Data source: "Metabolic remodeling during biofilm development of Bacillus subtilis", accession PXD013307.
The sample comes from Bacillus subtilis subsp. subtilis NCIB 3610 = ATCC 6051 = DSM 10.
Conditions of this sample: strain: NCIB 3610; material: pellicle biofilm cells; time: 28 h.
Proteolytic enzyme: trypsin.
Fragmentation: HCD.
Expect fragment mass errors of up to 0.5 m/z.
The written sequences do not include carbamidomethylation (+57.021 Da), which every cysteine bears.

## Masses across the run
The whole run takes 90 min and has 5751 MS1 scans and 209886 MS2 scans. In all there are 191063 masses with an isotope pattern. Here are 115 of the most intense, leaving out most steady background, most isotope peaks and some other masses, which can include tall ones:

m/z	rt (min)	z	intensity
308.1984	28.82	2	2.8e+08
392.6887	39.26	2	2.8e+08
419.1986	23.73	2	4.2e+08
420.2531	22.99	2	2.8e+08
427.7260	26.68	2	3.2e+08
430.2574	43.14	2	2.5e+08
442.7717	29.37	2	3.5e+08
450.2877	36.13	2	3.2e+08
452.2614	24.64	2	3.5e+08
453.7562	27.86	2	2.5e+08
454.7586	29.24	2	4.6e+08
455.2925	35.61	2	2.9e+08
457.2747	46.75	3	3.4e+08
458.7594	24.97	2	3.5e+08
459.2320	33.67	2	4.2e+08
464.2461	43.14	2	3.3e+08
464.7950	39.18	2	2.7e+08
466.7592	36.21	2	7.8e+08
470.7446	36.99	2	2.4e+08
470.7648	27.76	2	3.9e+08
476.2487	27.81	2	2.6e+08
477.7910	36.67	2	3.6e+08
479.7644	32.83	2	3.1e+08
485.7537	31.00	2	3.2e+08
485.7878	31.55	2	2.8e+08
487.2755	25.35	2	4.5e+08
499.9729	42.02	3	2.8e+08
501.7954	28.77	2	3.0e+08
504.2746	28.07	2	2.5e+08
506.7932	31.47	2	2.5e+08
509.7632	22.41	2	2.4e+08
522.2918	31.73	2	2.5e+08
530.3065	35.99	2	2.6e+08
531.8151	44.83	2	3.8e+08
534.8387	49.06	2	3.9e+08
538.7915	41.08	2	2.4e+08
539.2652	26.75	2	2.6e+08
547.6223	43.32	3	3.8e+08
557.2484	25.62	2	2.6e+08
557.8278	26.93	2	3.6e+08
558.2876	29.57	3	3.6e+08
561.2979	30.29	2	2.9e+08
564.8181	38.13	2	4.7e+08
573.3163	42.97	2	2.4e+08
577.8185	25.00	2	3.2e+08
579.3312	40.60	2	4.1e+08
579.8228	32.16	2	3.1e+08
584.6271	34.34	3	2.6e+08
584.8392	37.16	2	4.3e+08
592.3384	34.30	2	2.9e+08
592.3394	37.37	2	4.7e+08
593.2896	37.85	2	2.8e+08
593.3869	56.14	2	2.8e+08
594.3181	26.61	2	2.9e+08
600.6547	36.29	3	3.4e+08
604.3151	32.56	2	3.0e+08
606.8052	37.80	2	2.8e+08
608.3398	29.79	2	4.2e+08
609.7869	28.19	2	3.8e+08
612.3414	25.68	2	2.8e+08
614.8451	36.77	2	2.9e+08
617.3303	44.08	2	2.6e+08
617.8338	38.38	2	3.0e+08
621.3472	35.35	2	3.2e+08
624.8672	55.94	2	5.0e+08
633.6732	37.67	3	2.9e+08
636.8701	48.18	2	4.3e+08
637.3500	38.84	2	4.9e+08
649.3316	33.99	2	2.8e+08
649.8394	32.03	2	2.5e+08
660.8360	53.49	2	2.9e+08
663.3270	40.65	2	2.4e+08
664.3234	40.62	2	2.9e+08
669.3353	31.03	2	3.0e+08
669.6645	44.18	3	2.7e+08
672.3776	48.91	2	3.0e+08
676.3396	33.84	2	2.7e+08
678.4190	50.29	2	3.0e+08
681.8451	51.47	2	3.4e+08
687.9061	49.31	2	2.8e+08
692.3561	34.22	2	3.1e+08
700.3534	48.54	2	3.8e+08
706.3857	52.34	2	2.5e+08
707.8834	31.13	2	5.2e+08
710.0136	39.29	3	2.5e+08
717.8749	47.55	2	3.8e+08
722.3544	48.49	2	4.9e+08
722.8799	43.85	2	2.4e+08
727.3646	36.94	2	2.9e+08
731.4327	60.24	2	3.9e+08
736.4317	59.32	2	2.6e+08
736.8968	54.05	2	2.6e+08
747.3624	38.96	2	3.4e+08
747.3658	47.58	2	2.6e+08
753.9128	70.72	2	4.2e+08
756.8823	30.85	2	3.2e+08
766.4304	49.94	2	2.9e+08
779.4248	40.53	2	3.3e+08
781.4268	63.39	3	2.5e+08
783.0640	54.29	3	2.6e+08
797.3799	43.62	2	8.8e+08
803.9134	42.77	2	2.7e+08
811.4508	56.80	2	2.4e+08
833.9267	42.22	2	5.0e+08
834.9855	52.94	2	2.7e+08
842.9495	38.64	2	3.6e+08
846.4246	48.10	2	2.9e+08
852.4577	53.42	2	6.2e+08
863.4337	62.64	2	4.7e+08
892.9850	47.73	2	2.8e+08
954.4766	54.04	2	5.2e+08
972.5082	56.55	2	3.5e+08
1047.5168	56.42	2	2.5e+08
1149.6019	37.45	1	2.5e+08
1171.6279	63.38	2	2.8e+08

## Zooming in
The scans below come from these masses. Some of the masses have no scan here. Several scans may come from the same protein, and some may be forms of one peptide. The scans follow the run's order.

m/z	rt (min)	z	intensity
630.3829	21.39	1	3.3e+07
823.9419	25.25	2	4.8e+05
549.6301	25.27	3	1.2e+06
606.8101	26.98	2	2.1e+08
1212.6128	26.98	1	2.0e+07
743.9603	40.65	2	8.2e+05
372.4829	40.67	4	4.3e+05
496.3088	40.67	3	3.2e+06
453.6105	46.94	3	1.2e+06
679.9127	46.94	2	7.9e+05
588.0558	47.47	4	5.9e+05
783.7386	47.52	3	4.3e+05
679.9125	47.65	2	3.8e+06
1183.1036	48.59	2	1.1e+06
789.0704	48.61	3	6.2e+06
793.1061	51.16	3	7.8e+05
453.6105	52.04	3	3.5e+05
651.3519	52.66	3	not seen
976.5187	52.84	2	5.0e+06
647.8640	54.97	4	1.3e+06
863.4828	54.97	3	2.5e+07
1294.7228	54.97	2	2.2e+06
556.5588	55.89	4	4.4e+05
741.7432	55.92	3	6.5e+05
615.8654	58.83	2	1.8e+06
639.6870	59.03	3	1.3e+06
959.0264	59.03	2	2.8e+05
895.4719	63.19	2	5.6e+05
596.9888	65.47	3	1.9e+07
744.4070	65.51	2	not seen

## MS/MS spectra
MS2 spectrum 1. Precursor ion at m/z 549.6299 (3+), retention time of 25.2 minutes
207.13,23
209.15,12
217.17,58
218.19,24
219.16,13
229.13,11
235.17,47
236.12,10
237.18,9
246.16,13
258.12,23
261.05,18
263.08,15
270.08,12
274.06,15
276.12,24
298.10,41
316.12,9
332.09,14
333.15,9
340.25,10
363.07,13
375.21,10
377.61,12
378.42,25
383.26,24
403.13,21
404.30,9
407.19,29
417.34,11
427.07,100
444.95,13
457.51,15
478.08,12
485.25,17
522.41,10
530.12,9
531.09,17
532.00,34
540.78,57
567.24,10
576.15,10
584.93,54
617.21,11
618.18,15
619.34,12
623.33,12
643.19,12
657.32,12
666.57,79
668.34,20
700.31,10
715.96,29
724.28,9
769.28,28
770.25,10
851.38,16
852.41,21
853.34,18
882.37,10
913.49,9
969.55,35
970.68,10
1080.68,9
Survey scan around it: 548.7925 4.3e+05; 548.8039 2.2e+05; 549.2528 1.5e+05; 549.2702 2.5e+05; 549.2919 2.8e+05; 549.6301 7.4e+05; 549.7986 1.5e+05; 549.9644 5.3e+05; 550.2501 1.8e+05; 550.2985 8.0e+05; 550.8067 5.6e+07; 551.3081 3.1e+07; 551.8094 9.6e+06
Call: DTVYAQSLTSK[Butyryl]HVK (0.90)
Protein: 5-methyltetrahydropteroyltriglutamate--homocysteine methyltransferase (metE, P80877)
What each peak is: {"y11^2+": 666.57, "b2": 217.17, "y10^2+": 584.93, "b3-H2O": 298.10, "y8": 969.55, "y12^2+": 715.96, "y3": 383.26, "y5": 668.34, "y8^2+": 485.25, "y2": 246.16, "y2-NH3": 229.13, "y8 M+1": 970.68, "b3": 316.12}

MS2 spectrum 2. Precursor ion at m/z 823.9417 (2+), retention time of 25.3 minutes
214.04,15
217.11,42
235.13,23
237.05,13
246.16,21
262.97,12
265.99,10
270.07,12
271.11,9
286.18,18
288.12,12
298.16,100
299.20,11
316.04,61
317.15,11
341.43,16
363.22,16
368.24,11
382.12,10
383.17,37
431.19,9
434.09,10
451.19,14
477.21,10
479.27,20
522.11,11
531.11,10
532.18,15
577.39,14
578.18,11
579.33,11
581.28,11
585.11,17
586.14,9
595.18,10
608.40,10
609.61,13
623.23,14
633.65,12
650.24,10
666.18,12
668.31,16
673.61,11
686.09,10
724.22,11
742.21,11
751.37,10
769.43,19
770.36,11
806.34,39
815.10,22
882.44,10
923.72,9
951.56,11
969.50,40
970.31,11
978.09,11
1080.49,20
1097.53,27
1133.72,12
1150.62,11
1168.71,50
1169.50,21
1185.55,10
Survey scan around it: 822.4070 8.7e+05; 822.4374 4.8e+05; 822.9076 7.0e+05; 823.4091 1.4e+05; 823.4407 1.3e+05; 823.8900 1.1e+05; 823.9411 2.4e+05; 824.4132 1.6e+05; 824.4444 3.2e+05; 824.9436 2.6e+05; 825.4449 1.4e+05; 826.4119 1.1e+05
Same neutral mass as scan 1, at another charge and at about the same time. Recurring here: scan 1's b2, b3, y2, y3, y5 and y8.
Call: DTVYAQSLTSK[Butyryl]HVK (0.90)
Protein: 5-methyltetrahydropteroyltriglutamate--homocysteine methyltransferase (metE, P80877)
What each peak is: {"b3-H2O": 298.16, "b3": 316.04, "y10": 1168.71, "b2": 217.11, "y8": 969.50, "y3": 383.17, "y9": 1097.53, "p-H2O^2+": 815.10, "y2": 246.16, "b4": 479.27, "y6": 769.43, "y5": 668.31, "b5-H2O": 532.18, "a4": 451.19, "a3": 288.12, "y4": 581.28, "y6 M+1": 770.36, "y8 M+1": 970.31, "a5": 522.11, "y10-H2O": 1150.62, "y7": 882.44}

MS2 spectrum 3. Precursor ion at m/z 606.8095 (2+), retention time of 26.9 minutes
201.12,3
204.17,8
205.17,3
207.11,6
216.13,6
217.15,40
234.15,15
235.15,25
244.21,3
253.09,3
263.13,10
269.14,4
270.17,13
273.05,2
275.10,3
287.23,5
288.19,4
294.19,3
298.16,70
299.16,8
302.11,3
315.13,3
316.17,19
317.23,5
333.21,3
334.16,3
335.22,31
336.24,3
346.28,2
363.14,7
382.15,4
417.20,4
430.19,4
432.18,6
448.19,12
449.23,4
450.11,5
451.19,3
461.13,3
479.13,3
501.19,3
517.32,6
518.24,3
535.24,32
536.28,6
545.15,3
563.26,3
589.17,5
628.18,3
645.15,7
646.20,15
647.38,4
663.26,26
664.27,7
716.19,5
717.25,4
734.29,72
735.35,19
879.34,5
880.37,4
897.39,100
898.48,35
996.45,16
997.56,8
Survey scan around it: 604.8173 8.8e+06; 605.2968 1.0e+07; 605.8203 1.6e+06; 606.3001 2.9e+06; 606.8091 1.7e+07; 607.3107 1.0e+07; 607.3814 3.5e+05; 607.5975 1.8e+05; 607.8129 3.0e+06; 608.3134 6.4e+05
Relative to scan 1, this peptide measures about 434.26 Da lighter. Shared peaks include that scan's b2 and b3. Moved by the same mass: that scan's y5 to 234.15 (y2 here), y8 to 535.24 (y5 here).
Call: DTVYAQSLTSK (0.99)
Protein: 5-methyltetrahydropteroyltriglutamate--homocysteine methyltransferase (metE, P80877)
What each peak is: {"y8": 897.39, "y7": 734.29, "b3-H2O": 298.16, "b2": 217.15, "y8 M+1": 898.48, "y5": 535.24, "y3": 335.22, "y6": 663.26, "b3": 316.17, "y7 M+1": 735.35, "y9": 996.45, "y6-NH3": 646.20, "y2": 234.15, "y4": 448.19, "y9 M+1": 997.56, "y6 M+1": 664.27, "y5-H2O": 517.32, "y2-H2O": 216.13, "y5 M+1": 536.28, "y8-H2O": 879.34, "y6-NH3 M+1": 647.38, "y4-H2O": 430.19, "b4-H2O": 461.13, "b4": 479.13}

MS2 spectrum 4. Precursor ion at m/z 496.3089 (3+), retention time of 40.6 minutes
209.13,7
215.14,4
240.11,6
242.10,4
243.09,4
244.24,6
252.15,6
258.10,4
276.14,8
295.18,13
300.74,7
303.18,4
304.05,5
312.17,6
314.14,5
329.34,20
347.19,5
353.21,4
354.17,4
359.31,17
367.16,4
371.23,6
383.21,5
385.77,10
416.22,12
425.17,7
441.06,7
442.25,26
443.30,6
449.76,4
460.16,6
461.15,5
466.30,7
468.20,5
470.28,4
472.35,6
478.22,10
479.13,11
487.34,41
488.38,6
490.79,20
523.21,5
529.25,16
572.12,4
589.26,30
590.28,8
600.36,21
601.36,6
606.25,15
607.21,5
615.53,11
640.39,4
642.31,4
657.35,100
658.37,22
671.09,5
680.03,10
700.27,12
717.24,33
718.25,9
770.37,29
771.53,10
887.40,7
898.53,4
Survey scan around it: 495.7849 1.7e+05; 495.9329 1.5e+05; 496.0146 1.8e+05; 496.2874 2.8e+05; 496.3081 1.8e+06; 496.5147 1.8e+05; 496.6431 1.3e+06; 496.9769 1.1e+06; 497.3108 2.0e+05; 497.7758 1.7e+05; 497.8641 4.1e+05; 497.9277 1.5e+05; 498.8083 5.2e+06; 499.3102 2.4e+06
Call: KEIAFQIGLALRK (0.99)
Protein: 5-methyltetrahydropteroyltriglutamate--homocysteine methyltransferase (metE, P80877)
What each peak is: {"y6": 657.35, "y4": 487.34, "b6": 717.24, "b5": 589.26, "y7": 770.37, "b4": 442.25, "y6 M+1": 658.37, "y5": 600.36, "y6^2+": 329.34, "b6^2+": 359.31, "b5^2+": 295.18, "y3": 416.22, "b6-NH3": 700.27, "y11^2+": 615.53, "y12^2+": 680.03, "y7 M+1": 771.53, "y7^2+": 385.77, "b6 M+1": 718.25, "b5 M+1": 590.28, "b8": 887.40, "b4-NH3": 425.17, "b2-H2O": 240.11, "y4 M+1": 488.38, "b3": 371.23, "b4 M+1": 443.30, "y5 M+1": 601.36, "y8": 898.53, "b2": 258.10, "y2": 303.18, "y8^2+": 449.76, "y4-NH3": 470.28}

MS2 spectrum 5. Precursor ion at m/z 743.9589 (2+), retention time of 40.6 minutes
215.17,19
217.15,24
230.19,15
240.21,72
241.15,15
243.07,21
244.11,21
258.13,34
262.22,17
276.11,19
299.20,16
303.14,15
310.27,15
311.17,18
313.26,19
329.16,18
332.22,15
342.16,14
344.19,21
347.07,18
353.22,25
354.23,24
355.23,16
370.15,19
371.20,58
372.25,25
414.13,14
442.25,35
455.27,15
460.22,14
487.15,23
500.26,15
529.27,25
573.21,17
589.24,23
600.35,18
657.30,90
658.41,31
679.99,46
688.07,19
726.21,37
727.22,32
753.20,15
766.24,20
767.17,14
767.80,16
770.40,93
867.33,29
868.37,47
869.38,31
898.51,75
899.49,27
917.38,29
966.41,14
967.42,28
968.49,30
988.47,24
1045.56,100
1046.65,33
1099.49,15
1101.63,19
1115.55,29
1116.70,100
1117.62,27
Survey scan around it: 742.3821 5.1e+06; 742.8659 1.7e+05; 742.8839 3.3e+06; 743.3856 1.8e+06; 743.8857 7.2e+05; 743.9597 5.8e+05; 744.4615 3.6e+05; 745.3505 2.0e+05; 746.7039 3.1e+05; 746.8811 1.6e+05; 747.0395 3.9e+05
Same neutral mass as scan 4, at another charge and at about the same time. Shared peaks include scan 4's y2, y4, y5, y6, y6^2+, y7, y8 and y12^2+.
Call: KEIAFQIGLALRK (0.99)
Protein: 5-methyltetrahydropteroyltriglutamate--homocysteine methyltransferase (metE, P80877)
What each peak is: {"y9": 1045.56, "y10": 1116.70, "y7": 770.40, "y6": 657.30, "y8": 898.51, "b3": 371.20, "y12^2+": 679.99, "b4": 442.25, "b2": 258.13, "y9 M+1": 1046.65, "y6 M+1": 658.41, "y10 M+1": 1117.62, "y8 M+1": 899.49, "b3-H2O": 353.22, "b5": 589.24, "y4": 487.15, "y5": 600.35, "y6^2+": 329.16, "a2": 230.19, "y2": 303.14, "a4": 414.13}

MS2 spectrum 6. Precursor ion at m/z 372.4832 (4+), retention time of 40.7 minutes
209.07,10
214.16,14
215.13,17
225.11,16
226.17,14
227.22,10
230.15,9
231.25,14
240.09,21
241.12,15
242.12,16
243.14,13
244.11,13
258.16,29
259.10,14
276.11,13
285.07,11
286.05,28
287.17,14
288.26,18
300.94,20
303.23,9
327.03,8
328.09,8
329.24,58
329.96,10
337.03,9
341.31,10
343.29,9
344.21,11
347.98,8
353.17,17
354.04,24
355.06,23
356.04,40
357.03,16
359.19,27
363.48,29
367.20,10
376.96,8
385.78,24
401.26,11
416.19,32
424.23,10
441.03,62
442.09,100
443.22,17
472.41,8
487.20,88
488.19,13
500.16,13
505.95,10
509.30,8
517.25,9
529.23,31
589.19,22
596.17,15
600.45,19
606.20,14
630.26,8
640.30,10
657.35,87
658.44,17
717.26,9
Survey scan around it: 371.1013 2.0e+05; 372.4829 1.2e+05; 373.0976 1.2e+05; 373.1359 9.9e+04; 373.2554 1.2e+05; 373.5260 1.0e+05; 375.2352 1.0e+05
Same neutral mass as scan 5, at another charge and at about the same time. The peaks in common include scan 5's b2, b4, b5, y2, y4, y5, y6 and y6^2+.
Call: KEIAFQIGLALRK (0.99)
Protein: 5-methyltetrahydropteroyltriglutamate--homocysteine methyltransferase (metE, P80877)
What each peak is: {"b4": 442.09, "y4": 487.20, "y6": 657.35, "y6^2+": 329.24, "y3": 416.19, "b2": 258.16, "b6^2+": 359.19, "y7^2+": 385.78, "b5": 589.19, "y5": 600.45, "y6 M+1": 658.44, "b3-H2O": 353.17, "b4 M+1": 443.22, "y4 M+1": 488.19, "y2": 303.23, "b6": 717.26}

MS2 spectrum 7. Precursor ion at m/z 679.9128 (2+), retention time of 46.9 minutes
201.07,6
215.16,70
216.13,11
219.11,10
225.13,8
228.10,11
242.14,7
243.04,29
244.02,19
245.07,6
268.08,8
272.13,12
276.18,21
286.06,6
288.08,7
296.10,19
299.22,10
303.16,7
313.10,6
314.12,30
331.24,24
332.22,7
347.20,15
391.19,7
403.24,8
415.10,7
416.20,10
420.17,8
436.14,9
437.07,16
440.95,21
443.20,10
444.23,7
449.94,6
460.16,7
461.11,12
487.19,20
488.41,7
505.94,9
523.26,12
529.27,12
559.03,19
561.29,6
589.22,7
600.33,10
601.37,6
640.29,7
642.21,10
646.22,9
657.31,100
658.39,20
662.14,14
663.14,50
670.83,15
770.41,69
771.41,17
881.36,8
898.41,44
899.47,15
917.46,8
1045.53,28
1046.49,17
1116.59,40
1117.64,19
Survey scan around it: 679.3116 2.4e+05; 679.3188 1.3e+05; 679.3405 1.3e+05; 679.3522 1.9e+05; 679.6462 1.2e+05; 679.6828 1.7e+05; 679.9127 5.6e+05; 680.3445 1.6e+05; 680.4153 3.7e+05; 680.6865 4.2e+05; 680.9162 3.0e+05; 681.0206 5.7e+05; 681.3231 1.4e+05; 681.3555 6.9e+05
Compared with scan 5, this peptide measures about 128.09 Da lighter. Recurring here: that scan's y2, y4, y5, y6, y7, y8, y9 and y10. Moved by the same mass: scan 5's b3 to 243.04 (b2 here), b4 to 314.12 (b3 here), b5 to 461.11 (b4 here).
Call: EIAFQIGLALRK (0.99)
Protein: 5-methyltetrahydropteroyltriglutamate--homocysteine methyltransferase (metE, P80877)
What each peak is: {"y6": 657.31, "a2": 215.16, "y7": 770.41, "y8": 898.41, "y10": 1116.59, "b3": 314.12, "b2": 243.04, "y9": 1045.53, "y6 M+1": 658.39, "y4": 487.19, "y10 M+1": 1117.64, "y10^2+": 559.03, "b3-H2O": 296.10, "y9 M+1": 1046.49, "y7 M+1": 771.41, "p-H2O^2+": 670.83, "y8 M+1": 899.47, "y9^2+": 523.26, "b4": 461.11, "y3": 416.20, "y5": 600.33, "b4-H2O": 443.20, "y8-NH3": 881.36, "b5": 589.22, "y2": 303.16, "y6-NH3": 640.29, "a5": 561.29, "y8^2+": 449.94}

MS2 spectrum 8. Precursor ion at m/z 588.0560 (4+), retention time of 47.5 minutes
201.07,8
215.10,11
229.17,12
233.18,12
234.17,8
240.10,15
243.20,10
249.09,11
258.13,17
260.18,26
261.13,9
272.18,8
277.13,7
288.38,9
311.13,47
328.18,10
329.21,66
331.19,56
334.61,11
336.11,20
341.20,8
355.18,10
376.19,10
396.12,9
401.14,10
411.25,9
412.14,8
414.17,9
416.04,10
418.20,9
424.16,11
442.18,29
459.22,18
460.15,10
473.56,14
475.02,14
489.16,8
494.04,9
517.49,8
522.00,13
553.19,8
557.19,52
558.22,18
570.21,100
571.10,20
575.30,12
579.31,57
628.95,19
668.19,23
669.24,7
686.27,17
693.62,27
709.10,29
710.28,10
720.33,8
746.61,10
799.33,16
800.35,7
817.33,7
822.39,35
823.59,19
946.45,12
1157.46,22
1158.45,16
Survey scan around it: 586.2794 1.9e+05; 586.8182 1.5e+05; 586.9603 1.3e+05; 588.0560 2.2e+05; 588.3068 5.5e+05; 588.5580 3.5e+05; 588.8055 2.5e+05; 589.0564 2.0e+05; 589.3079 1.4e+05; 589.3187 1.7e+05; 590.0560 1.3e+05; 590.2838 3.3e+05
Call: CVRPPVIYGDVEFIEPMTVK (0.99)
Protein: 5-methyltetrahydropteroyltriglutamate--homocysteine methyltransferase (metE, P80877)
What each peak is: {"b10-H2O^2+": 570.21, "y3-H2O": 329.21, "b10^2+": 579.31, "y5-H2O": 557.19, "b7": 822.39, "b12^2+": 693.62, "b2": 260.18, "b10": 1157.46, "b11^2+": 628.95, "y5-H2O M+1": 558.22, "y6-H2O": 686.27, "b10 M+1": 1158.45, "y7-H2O": 799.33, "b9^2+": 522.00, "y8-H2O": 946.45, "y2-NH3": 229.17, "y5": 575.30, "b3": 416.04, "b6^2+": 355.18, "y5^2+": 288.38, "y7": 817.33}

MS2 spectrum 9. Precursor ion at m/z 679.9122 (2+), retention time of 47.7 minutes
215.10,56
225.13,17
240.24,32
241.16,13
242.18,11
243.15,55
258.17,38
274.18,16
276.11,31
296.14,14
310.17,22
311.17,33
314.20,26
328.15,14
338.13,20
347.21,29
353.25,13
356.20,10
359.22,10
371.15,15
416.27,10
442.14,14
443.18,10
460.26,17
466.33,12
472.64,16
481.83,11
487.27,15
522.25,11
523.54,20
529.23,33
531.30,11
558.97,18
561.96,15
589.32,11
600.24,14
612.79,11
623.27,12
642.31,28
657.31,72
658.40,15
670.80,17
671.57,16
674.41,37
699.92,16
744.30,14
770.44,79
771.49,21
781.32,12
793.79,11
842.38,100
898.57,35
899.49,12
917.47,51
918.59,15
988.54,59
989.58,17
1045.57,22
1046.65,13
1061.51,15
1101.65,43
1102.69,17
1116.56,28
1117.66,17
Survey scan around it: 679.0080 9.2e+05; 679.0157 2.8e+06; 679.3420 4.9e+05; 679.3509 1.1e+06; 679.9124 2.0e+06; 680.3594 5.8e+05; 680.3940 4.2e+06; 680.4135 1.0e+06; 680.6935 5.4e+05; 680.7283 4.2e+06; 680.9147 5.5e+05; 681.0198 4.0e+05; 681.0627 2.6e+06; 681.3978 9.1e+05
The same precursor as scan 7. The peaks in common include that scan's y5, y6, y7, y8, y9, y9^2+, y10 and y10^2+.
Call: EIAFQIGLALRK (0.60); alternatively KEIAFQIGLALR (0.30)
Protein: 5-methyltetrahydropteroyltriglutamate--homocysteine methyltransferase (metE, P80877), if the peptide is right
What each peak is for the leading candidate: {"y7": 770.44, "y6": 657.31, "a2": 215.10, "b2": 243.15, "y8": 898.57, "y10": 1116.56, "b3": 314.20, "y9": 1045.57, "y7 M+1": 771.49, "y9^2+": 523.54, "y10^2+": 558.97, "p-H2O^2+": 670.80, "b2-H2O": 225.13, "y10 M+1": 1117.66, "y4": 487.27, "y6 M+1": 658.40, "b3-H2O": 296.14, "y5": 600.24, "y9 M+1": 1046.65, "y8 M+1": 899.49, "b5": 589.32, "y3": 416.27}

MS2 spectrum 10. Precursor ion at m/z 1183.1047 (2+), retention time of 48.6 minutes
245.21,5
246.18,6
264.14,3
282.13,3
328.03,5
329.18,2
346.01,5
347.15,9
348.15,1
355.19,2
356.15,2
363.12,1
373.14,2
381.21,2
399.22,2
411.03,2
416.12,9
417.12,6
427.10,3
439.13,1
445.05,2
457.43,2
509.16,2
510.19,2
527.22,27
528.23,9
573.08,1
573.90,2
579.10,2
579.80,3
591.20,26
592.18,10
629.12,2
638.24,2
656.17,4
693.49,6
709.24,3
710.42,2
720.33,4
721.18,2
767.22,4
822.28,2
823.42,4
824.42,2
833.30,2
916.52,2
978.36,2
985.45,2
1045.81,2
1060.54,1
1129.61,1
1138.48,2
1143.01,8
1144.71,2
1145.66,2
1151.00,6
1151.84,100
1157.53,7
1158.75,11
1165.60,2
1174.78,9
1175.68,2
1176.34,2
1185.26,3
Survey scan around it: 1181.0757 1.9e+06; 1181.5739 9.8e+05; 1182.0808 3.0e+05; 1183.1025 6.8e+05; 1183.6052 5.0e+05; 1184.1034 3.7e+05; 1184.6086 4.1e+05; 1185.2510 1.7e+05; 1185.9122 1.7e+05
Against scan 8, this peptide measures about 16.00 Da heavier. Recurring here: scan 8's b3 and b10. Shifted by that mass: that scan's y5 to 591.20.
Call: CVRPPVIYGDVEFIEPM[Oxidation]TVK (0.99)
Protein: 5-methyltetrahydropteroyltriglutamate--homocysteine methyltransferase (metE, P80877)
What each peak is: {"y5": 591.20, "p-NH3^2+": 1174.78, "b3": 416.12, "y3": 347.15, "b10": 1157.53, "y2": 246.18, "y6": 720.33, "b14^2+": 823.42, "b6": 709.24, "b3-NH3": 399.22, "b8": 985.45, "y6 M+1": 721.18}

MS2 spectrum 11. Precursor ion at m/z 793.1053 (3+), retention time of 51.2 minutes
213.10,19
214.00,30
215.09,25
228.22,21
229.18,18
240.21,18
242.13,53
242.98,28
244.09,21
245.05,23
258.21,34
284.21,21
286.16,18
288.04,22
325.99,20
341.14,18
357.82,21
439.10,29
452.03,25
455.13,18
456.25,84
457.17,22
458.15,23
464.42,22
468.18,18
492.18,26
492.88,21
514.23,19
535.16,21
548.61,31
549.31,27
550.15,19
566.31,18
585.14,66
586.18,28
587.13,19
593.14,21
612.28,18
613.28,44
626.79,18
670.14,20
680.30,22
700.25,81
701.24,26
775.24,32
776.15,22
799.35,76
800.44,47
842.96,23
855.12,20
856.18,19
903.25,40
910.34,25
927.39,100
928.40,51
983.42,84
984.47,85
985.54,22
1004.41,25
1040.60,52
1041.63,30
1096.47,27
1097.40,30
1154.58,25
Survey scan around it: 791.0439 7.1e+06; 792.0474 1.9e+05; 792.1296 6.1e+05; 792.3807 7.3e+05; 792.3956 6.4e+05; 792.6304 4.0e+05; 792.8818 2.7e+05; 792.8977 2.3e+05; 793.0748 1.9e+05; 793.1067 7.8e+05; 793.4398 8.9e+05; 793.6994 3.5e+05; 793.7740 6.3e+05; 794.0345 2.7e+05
Call: EVK[Butyryl]ALEDAGIQIIQVDEPALR (0.70)
Protein: 5-methyltetrahydropteroyltriglutamate--homocysteine methyltransferase (metE, P80877), if the peptide is right
What each peak is: {"y8": 927.39, "b9": 983.42, "y4": 456.25, "y6": 700.25, "y7": 799.35, "y5": 585.14, "y9": 1040.60, "y8 M+1": 928.40, "y7 M+1": 800.44, "b11^2+": 613.28, "b10^2+": 548.61, "y9 M+1": 1041.63, "b3^2+": 214.00, "y5 M+1": 586.18, "b10": 1096.47, "b9^2+": 492.18, "y6 M+1": 701.24, "y8-NH3": 910.34, "y2": 288.04, "y4 M+1": 457.17, "y3-H2O": 341.14}

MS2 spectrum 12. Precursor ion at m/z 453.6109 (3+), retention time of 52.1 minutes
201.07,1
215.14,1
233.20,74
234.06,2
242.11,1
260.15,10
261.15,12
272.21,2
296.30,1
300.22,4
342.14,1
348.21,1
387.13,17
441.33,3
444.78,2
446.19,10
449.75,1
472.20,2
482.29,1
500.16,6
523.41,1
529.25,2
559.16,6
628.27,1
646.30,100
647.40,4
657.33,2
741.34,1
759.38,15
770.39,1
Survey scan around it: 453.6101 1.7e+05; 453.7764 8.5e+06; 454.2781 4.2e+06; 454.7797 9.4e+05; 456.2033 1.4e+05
Call: EIAFQIGLALRK (0.90)
Protein: 5-methyltetrahydropteroyltriglutamate--homocysteine methyltransferase (metE, P80877)
What each peak is: {"b7": 759.38, "y10^2+": 559.16, "y8^3+": 300.22}

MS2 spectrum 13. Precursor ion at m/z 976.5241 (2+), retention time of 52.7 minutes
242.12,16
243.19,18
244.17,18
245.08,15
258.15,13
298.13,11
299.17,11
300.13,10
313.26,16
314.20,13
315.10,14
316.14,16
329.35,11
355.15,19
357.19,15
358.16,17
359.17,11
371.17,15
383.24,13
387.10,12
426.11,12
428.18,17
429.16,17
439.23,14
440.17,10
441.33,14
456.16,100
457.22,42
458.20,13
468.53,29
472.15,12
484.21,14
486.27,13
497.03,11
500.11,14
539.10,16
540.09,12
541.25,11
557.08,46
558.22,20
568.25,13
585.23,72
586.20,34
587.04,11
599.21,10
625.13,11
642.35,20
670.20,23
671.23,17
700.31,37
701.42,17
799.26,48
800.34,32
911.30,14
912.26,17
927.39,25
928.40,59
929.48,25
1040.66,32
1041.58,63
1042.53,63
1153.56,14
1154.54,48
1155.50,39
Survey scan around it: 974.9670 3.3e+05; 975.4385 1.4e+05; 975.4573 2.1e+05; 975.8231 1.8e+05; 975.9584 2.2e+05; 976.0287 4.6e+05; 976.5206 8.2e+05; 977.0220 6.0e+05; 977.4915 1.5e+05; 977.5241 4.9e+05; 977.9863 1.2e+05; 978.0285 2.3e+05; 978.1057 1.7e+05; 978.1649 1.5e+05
Call: ALEDAGIQIIQ[Deamidated]VDEPALR (0.95)
Protein: 5-methyltetrahydropteroyltriglutamate--homocysteine methyltransferase (metE, P80877)
What each peak is: {"y4": 456.16, "y5": 585.23, "y9": 1041.58, "y8": 928.40, "y10": 1154.54, "y7": 799.26, "b6": 557.08, "y4 M+1": 457.22, "y10 M+1": 1155.50, "y6": 700.31, "y5 M+1": 586.20, "y7 M+1": 800.34, "y8 M+1": 929.48, "b7": 670.20, "b6 M+1": 558.22, "a7 or y11^2+": 642.35, "b4": 429.16, "y6 M+1": 701.42, "b6-H2O": 539.10, "b5": 500.11, "b9": 911.30, "b11": 1153.56, "y5-NH3": 568.25, "a5": 472.15, "y3": 359.17}

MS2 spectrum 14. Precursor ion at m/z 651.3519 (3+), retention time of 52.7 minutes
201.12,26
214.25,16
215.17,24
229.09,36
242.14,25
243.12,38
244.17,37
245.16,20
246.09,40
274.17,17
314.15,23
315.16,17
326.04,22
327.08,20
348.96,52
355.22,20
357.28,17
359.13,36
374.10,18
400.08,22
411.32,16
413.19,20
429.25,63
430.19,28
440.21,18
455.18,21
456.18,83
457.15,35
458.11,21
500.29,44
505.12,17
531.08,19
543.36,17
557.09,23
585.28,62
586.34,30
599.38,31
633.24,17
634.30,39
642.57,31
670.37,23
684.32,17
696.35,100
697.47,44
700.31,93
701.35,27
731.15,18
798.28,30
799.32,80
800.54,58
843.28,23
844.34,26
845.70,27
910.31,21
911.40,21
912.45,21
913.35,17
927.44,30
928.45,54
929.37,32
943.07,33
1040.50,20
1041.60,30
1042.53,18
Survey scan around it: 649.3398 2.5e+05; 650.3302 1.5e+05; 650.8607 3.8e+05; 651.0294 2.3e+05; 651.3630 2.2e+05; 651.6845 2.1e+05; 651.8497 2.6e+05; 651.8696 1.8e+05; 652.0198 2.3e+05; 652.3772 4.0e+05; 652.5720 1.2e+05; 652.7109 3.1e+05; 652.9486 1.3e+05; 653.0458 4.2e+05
Same neutral mass as scan 13, at another charge and at about the same time. The peaks in common include that scan's b6, b7, y3, y5, y6, y7, y8 and y9.
Call: ALEDAGIQIIQ[Deamidated]VDEPALR (0.85); alternatively ALEDAGIQ[Deamidated]IIQVDEPALR (0.05)
Protein: 5-methyltetrahydropteroyltriglutamate--homocysteine methyltransferase (metE, P80877)
What each peak is for the leading candidate: {"y6": 700.31, "y4 or b9^2+": 456.18, "y7": 799.32, "b4": 429.25, "y5": 585.28, "y8": 928.45, "b5": 500.29, "y3": 359.13, "y8 M+1": 929.37, "y9": 1041.60, "y5 M+1": 586.34, "b8": 798.28, "y6 M+1": 701.35, "b7": 670.37, "b3": 314.15, "b6": 557.09, "y9 M+1": 1042.53, "b13^2+": 684.32}

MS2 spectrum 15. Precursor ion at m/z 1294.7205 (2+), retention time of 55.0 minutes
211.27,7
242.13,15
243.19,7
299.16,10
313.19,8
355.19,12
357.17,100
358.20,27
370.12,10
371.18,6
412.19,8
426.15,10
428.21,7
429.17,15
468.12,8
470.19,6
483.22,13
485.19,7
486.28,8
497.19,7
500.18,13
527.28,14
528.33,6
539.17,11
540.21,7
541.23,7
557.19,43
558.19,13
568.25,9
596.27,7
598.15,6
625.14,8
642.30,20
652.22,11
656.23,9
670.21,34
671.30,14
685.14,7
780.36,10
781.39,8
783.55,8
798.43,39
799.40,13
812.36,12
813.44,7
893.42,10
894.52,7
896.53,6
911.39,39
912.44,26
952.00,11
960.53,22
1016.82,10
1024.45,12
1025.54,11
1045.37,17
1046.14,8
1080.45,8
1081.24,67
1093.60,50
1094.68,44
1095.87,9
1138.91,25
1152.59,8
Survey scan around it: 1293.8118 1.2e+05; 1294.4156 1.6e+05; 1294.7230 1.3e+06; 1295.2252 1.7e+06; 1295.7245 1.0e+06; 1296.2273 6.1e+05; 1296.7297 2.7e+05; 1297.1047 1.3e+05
Against scan 14, the neutral mass is about 636.39 Da heavier. Recurring here: scan 14's b4, b5, b6, b7 and b8.
Call: ALEDAGIQIIQVDEPALREGLPLK (0.99)
Protein: 5-methyltetrahydropteroyltriglutamate--homocysteine methyltransferase (metE, P80877)
What each peak is: {"y3": 357.17, "y10": 1093.60, "y10 M+1": 1094.68, "b6": 557.19, "b8": 798.43, "b9": 911.39, "b7": 670.21, "y3 M+1": 358.20, "b9 M+1": 912.44, "a7": 642.30, "b4": 429.17, "y2-H2O": 242.13, "y5": 527.28, "b7 M+1": 671.30, "b6 M+1": 558.19, "b8 M+1": 799.40, "b5": 500.18, "y7": 812.36, "b10": 1024.45, "b7-H2O": 652.22, "b6-H2O": 539.17, "y18^2+": 1016.82, "b8-H2O": 780.36, "b9-H2O": 893.42, "y6": 656.23, "y20^2+": 1080.45, "b11": 1152.59, "y7 M+1": 813.44, "y5 M+1": 528.33, "y4": 470.19}

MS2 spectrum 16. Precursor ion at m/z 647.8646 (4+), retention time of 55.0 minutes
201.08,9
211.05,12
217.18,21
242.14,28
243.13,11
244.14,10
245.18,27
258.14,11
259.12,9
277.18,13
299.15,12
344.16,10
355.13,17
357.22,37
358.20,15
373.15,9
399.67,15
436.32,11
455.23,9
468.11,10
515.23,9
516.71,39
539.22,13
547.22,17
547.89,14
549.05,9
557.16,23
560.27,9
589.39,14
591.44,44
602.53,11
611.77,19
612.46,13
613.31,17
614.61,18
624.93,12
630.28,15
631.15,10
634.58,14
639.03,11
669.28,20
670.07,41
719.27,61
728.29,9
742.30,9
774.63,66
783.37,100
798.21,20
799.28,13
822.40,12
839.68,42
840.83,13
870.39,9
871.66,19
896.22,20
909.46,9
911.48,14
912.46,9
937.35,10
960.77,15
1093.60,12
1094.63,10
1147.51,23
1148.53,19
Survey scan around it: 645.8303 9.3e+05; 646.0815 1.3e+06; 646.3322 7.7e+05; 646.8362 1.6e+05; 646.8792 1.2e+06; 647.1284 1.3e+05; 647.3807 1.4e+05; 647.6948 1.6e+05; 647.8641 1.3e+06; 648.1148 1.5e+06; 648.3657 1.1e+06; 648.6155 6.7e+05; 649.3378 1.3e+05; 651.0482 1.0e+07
The same neutral mass as scan 15, in a different charge state and at about the same time. Recurring here: scan 15's b6, b7, b8, b9, y3 and y10.
Call: ALEDAGIQIIQVDEPALREGLPLK (0.90)
Protein: 5-methyltetrahydropteroyltriglutamate--homocysteine methyltransferase (metE, P80877)
What each peak is: {"y14^2+": 783.37, "y13^2+": 719.27, "y15^2+": 839.68, "b7": 670.07, "y3": 357.22, "b6": 557.16, "b8": 798.21, "y16^2+": 896.22, "y12^2+": 669.28, "y11^2+": 611.77, "b9": 911.48, "b8 M+1": 799.28, "b6-H2O": 539.22, "y10": 1093.60, "y10 M+1": 1094.63, "b9 M+1": 912.46}

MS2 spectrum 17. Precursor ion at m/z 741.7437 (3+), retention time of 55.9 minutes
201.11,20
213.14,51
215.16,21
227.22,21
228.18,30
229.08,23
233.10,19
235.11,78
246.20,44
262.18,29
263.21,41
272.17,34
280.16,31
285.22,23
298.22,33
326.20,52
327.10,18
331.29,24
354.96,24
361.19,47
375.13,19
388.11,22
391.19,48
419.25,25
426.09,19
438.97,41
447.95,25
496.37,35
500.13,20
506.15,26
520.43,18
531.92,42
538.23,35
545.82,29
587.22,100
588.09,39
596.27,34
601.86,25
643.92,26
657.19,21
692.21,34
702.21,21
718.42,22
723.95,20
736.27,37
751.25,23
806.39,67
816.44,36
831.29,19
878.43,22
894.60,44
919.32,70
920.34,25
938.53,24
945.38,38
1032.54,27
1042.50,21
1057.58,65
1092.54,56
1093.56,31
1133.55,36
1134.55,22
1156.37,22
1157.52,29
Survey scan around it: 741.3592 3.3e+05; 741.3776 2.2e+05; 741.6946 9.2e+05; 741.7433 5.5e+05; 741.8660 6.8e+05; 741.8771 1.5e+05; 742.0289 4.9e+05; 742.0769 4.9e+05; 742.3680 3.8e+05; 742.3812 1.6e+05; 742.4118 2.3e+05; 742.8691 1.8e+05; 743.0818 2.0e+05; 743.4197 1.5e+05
Call: HVK[Butyryl]GMLTGPVTILNWSFPR (0.75)
Protein: 5-methyltetrahydropteroyltriglutamate--homocysteine methyltransferase (metE, P80877), if the peptide is right
What each peak is: {"y7": 919.32, "y6": 806.39, "b6": 736.27, "y9": 1133.55, "b9^2+": 496.37, "y5": 692.21, "b11^2+": 596.27, "y2": 272.17, "b10^2+": 545.82, "y8": 1032.54, "b12-H2O^2+": 643.92, "y4": 506.15, "y7 M+1": 920.34, "b8^2+": 447.95, "y3": 419.25, "b9^3+": 331.29, "y9 M+1": 1134.55, "b6-H2O": 718.42}

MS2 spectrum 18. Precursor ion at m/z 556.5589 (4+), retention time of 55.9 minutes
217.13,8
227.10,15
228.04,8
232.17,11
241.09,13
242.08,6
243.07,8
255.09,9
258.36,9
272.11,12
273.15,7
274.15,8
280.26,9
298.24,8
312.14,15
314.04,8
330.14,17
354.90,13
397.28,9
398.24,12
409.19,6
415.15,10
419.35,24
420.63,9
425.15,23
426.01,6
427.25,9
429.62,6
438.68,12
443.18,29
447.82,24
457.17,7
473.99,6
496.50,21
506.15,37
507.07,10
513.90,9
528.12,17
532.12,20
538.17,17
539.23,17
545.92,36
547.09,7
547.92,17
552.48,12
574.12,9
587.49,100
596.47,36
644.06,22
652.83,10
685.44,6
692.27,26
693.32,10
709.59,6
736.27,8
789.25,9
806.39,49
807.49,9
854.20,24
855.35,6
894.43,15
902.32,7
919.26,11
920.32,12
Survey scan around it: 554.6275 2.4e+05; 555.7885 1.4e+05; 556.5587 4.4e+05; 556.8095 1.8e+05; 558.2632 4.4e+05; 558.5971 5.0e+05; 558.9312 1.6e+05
Call: HVK[Butyryl]GMLTGPVTILNWSFPR (0.75)
Protein: 5-methyltetrahydropteroyltriglutamate--homocysteine methyltransferase (metE, P80877), if the peptide is right
What each peak is: {"b11-H2O^2+": 587.49, "y6": 806.39, "y4": 506.15, "b10^2+": 545.92, "b11^2+": 596.47, "y5": 692.27, "b8^2+": 447.82, "b7^2+ or y3": 419.35, "b9^2+": 496.50, "b8": 894.43, "b5^2+": 312.14, "y2": 272.11, "y4 M+1": 507.07, "b12^2+": 652.83, "y5 M+1": 693.32, "y2-NH3": 255.09, "y6 M+1": 807.49, "y7-NH3": 902.32, "b13^2+": 709.59}

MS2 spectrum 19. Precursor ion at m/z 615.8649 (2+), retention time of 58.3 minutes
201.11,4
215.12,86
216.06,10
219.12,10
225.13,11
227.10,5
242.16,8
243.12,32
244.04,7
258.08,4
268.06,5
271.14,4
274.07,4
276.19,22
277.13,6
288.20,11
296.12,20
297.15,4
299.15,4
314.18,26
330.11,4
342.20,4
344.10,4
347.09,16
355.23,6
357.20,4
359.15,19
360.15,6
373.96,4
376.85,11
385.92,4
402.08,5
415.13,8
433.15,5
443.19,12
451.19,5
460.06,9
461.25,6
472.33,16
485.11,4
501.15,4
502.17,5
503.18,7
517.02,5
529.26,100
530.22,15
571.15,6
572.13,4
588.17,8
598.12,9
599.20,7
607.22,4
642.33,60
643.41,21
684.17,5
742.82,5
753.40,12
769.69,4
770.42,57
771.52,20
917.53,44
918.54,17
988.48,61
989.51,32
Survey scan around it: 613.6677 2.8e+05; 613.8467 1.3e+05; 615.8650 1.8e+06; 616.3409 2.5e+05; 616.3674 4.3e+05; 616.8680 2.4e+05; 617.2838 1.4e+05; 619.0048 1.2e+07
Against scan 7, the neutral mass is about 128.10 Da lighter. The peaks in common include that scan's b2 and b3. Shifted by that mass: scan 7's y3 to 288.20 (y2 here), y4 to 359.15 (y3 here), y5 to 472.33 (y4 here), y6 to 529.26 (y5 here), y7 to 642.33 (y6 here).
Call: EIAFQIGLALR (0.99)
Protein: 5-methyltetrahydropteroyltriglutamate--homocysteine methyltransferase (metE, P80877)
What each peak is: {"y5": 529.26, "a2": 215.12, "y9": 988.48, "y6": 642.33, "y7": 770.42, "y8": 917.53, "b2": 243.12, "y9 M+1": 989.51, "b3": 314.18, "y6 M+1": 643.41, "y7 M+1": 771.52, "b3-H2O": 296.12, "y3": 359.15, "y8 M+1": 918.54, "y4": 472.33, "y5 M+1": 530.22, "y7-NH3": 753.40, "b4-H2O": 443.19, "b2-H2O": 225.13, "y2": 288.20, "y3 M+1": 360.15, "b5-H2O": 571.15, "a4": 433.15, "y2-NH3": 271.14, "y3-NH3": 342.20}

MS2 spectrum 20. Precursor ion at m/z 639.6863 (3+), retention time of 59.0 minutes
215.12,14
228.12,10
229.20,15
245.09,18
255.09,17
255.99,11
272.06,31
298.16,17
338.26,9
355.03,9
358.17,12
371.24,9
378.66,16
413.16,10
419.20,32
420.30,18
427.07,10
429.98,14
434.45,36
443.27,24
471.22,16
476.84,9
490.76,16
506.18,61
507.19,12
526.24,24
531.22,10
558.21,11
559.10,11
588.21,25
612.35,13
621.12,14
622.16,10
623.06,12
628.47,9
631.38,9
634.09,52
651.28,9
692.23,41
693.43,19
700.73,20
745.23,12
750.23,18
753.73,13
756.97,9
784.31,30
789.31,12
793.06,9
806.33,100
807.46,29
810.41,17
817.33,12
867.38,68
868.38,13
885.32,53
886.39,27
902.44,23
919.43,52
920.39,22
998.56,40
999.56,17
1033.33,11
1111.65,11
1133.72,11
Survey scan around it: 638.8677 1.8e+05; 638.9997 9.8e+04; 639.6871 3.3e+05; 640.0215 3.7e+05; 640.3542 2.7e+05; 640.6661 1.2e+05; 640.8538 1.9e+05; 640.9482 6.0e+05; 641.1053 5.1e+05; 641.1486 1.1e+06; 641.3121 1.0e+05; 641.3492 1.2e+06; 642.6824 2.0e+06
Call: KGMLTGPVTILNWSFPR (0.99)
Protein: 5-methyltetrahydropteroyltriglutamate--homocysteine methyltransferase (metE, P80877)
What each peak is: {"y6": 806.33, "b9-H2O": 867.38, "y4": 506.18, "b9": 885.32, "y7": 919.43, "y5": 692.23, "b10": 998.56, "y3": 419.20, "y2": 272.06, "b8": 784.31, "y6 M+1": 807.46, "b9 M+1": 886.39, "b6": 588.21, "b9^2+": 443.27, "y7 M+1": 920.39, "y5 M+1": 693.43, "y2-NH3": 255.09, "b10 M+1": 999.56, "b10-H2O^2+": 490.76, "b9-H2O M+1": 868.38, "y6-NH3": 789.31, "y4 M+1": 507.19, "b11": 1111.65, "b4-NH3": 413.16, "b5": 531.22}

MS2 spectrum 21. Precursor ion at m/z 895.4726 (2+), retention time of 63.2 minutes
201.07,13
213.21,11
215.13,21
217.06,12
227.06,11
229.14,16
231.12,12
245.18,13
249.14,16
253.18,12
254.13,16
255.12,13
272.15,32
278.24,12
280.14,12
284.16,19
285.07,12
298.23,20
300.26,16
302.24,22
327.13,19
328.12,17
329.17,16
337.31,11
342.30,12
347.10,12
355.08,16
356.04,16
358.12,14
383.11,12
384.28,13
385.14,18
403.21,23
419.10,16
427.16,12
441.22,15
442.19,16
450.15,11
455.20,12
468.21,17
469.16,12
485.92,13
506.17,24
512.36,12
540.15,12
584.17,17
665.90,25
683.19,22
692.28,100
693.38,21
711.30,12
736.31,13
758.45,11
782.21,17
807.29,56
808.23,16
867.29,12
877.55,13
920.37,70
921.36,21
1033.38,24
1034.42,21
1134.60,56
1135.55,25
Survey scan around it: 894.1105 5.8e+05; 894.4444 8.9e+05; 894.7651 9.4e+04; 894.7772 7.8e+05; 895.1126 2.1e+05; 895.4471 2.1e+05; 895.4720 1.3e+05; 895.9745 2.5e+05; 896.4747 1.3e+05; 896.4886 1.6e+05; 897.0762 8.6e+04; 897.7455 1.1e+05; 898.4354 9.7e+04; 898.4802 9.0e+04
Relative to scan 20, the neutral mass is about 127.11 Da lighter. Recurring here: scan 20's y2, y3, y4 and y5.
Call: GMLTGPVTILN[Deamidated]WSFPR (0.98)
Protein: 5-methyltetrahydropteroyltriglutamate--homocysteine methyltransferase (metE, P80877)
What each peak is: {"y5": 692.28, "y7": 920.37, "y6": 807.29, "y9": 1134.60, "y2": 272.15, "y9 M+1": 1135.55, "y11^2+": 665.90, "y8": 1033.38, "y4": 506.17, "b4": 403.21, "b3": 302.24, "y5 M+1": 693.38, "y7 M+1": 921.36, "b3-H2O": 284.16, "b4-H2O": 385.14, "b5-H2O": 442.19, "y2-H2O": 254.13, "y3": 419.10, "y6 M+1": 808.23}

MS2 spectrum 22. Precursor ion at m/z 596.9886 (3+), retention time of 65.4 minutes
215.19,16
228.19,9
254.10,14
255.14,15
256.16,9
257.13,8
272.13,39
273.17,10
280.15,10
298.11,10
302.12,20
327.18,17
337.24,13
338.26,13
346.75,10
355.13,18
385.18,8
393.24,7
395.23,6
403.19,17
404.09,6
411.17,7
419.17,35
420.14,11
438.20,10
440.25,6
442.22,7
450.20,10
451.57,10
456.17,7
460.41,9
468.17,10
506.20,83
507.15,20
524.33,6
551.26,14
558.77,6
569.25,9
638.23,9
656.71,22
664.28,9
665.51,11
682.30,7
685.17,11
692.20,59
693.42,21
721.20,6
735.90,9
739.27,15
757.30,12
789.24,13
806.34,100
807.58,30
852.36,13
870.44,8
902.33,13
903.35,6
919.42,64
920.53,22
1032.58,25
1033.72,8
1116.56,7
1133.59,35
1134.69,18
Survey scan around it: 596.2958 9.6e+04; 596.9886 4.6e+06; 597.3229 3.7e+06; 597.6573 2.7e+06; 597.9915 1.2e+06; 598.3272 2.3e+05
Relative to scan 21, the neutral mass is about 0.99 Da lighter. The peaks in common include that scan's b3, b4, y2, y3, y4, y5 and y11^2+.
Call: GMLTGPVTILNWSFPR (0.99)
Protein: 5-methyltetrahydropteroyltriglutamate--homocysteine methyltransferase (metE, P80877)
What each peak is: {"y6": 806.34, "y4": 506.20, "y7": 919.42, "y5": 692.20, "y2": 272.13, "y3": 419.17, "y9": 1133.59, "y8": 1032.58, "y7 M+1": 920.53, "b3": 302.12, "y4 M+1": 507.15, "y9 M+1": 1134.69, "b4": 403.19, "y2-NH3": 255.14, "y2-H2O or y4^2+": 254.10, "b8": 757.30, "y11^2+": 665.51, "y3 M+1": 420.14, "y5^2+": 346.75, "b7-H2O": 638.23, "y7^2+": 460.41, "b9": 870.44, "b4-H2O": 385.18, "y8 M+1": 1033.72, "y9-NH3": 1116.56, "b5-H2O": 442.22, "b4 M+1": 404.09}

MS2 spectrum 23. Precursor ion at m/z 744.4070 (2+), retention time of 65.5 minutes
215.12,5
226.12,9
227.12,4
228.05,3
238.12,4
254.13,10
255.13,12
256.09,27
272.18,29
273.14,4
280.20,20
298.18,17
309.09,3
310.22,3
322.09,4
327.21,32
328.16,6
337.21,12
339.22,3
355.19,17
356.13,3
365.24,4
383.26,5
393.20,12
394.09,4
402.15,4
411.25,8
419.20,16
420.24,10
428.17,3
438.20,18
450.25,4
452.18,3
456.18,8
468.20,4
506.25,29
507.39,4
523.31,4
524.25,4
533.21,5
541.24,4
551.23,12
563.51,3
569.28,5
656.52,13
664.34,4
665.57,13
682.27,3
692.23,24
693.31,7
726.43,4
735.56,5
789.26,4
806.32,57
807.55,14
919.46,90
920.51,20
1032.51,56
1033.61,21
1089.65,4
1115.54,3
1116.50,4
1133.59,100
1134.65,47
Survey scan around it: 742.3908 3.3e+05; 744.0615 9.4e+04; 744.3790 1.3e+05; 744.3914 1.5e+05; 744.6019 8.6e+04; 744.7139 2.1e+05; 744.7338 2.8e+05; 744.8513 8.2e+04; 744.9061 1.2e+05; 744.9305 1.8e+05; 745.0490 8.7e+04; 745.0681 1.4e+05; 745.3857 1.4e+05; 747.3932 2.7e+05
Against scan 22, the neutral mass is about 301.14 Da lighter. Recurring here: that scan's y3, y4, y5, y6, y7, y8, y9 and y11^2+. Shifted by that mass: that scan's b8 to 456.18 (b5 here), b9 to 569.28 (b6 here).
Call: TGPVTILNWSFPR (0.99)
Protein: 5-methyltetrahydropteroyltriglutamate--homocysteine methyltransferase (metE, P80877)
What each peak is: {"y9": 1133.59, "y7": 919.46, "y6": 806.32, "y8": 1032.51, "y9 M+1": 1134.65, "a4": 327.21, "y2": 272.18, "y4": 506.25, "b3": 256.09, "y5": 692.23, "y8 M+1": 1033.61, "y7 M+1": 920.51, "b5-H2O": 438.20, "b4": 355.19, "y3": 419.20, "y11^2+": 665.57, "y11-H2O^2+": 656.52, "b4-H2O": 337.21, "b6-H2O": 551.23, "y2-NH3": 255.13, "y2-H2O": 254.13, "b5": 456.18, "y5 M+1": 693.31, "p-H2O^2+": 735.56, "b6": 569.28, "y3-NH3": 402.15, "y4 M+1": 507.39, "b3-H2O": 238.12, "y6-NH3": 789.26, "b7-H2O": 664.34, "y9-NH3": 1116.50, "b4 M+1": 356.13, "a5": 428.17, "y9-H2O": 1115.54, "b7": 682.27}

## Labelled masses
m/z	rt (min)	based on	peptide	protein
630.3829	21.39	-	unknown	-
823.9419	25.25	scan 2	DTVYAQSLTSK[Butyryl]HVK	metE
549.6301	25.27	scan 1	DTVYAQSLTSK[Butyryl]HVK	metE
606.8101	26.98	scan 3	DTVYAQSLTSK	metE
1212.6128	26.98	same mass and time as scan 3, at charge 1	DTVYAQSLTSK	metE
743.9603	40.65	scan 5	KEIAFQIGLALRK	metE
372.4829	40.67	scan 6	KEIAFQIGLALRK	metE
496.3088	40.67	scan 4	KEIAFQIGLALRK	metE
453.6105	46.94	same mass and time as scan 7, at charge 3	EIAFQIGLALRK	metE
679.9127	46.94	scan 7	EIAFQIGLALRK	metE
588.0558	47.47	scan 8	CVRPPVIYGDVEFIEPMTVK	metE
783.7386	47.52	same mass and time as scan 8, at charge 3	CVRPPVIYGDVEFIEPMTVK	metE
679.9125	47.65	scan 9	EIAFQIGLALRK (uncertain)	metE, if the peptide is right
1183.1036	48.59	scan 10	CVRPPVIYGDVEFIEPM[Oxidation]TVK	metE
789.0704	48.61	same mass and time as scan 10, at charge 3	CVRPPVIYGDVEFIEPM[Oxidation]TVK	metE
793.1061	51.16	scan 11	EVK[Butyryl]ALEDAGIQIIQVDEPALR (uncertain)	metE, if the peptide is right
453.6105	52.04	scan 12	EIAFQIGLALRK	metE
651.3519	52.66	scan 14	ALEDAGIQIIQ[Deamidated]VDEPALR (site uncertain)	metE
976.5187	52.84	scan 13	ALEDAGIQIIQ[Deamidated]VDEPALR	metE
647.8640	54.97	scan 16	ALEDAGIQIIQVDEPALREGLPLK	metE
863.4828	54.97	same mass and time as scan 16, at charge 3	ALEDAGIQIIQVDEPALREGLPLK	metE
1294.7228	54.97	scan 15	ALEDAGIQIIQVDEPALREGLPLK	metE
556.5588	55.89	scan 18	HVK[Butyryl]GMLTGPVTILNWSFPR (uncertain)	metE, if the peptide is right
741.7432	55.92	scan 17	HVK[Butyryl]GMLTGPVTILNWSFPR (uncertain)	metE, if the peptide is right
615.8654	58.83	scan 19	EIAFQIGLALR	metE
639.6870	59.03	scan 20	KGMLTGPVTILNWSFPR	metE
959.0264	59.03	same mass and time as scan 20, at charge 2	KGMLTGPVTILNWSFPR	metE
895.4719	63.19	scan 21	GMLTGPVTILN[Deamidated]WSFPR	metE
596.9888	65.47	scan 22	GMLTGPVTILNWSFPR	metE
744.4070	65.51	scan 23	TGPVTILNWSFPR	metE

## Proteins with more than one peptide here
- Scans 1, 2, 3, 4, 5, 6, 7, 8, 10, 12, 13, 14, 15, 16, 19, 20, 21, 22 and 23: 11 peptides of 5-methyltetrahydropteroyltriglutamate--homocysteine methyltransferase (metE, P80877). These scans cover residues 520-569, 575-587 and 591-614 of its 762 residues. Scans 9, 11, 17 and 18 may belong here too.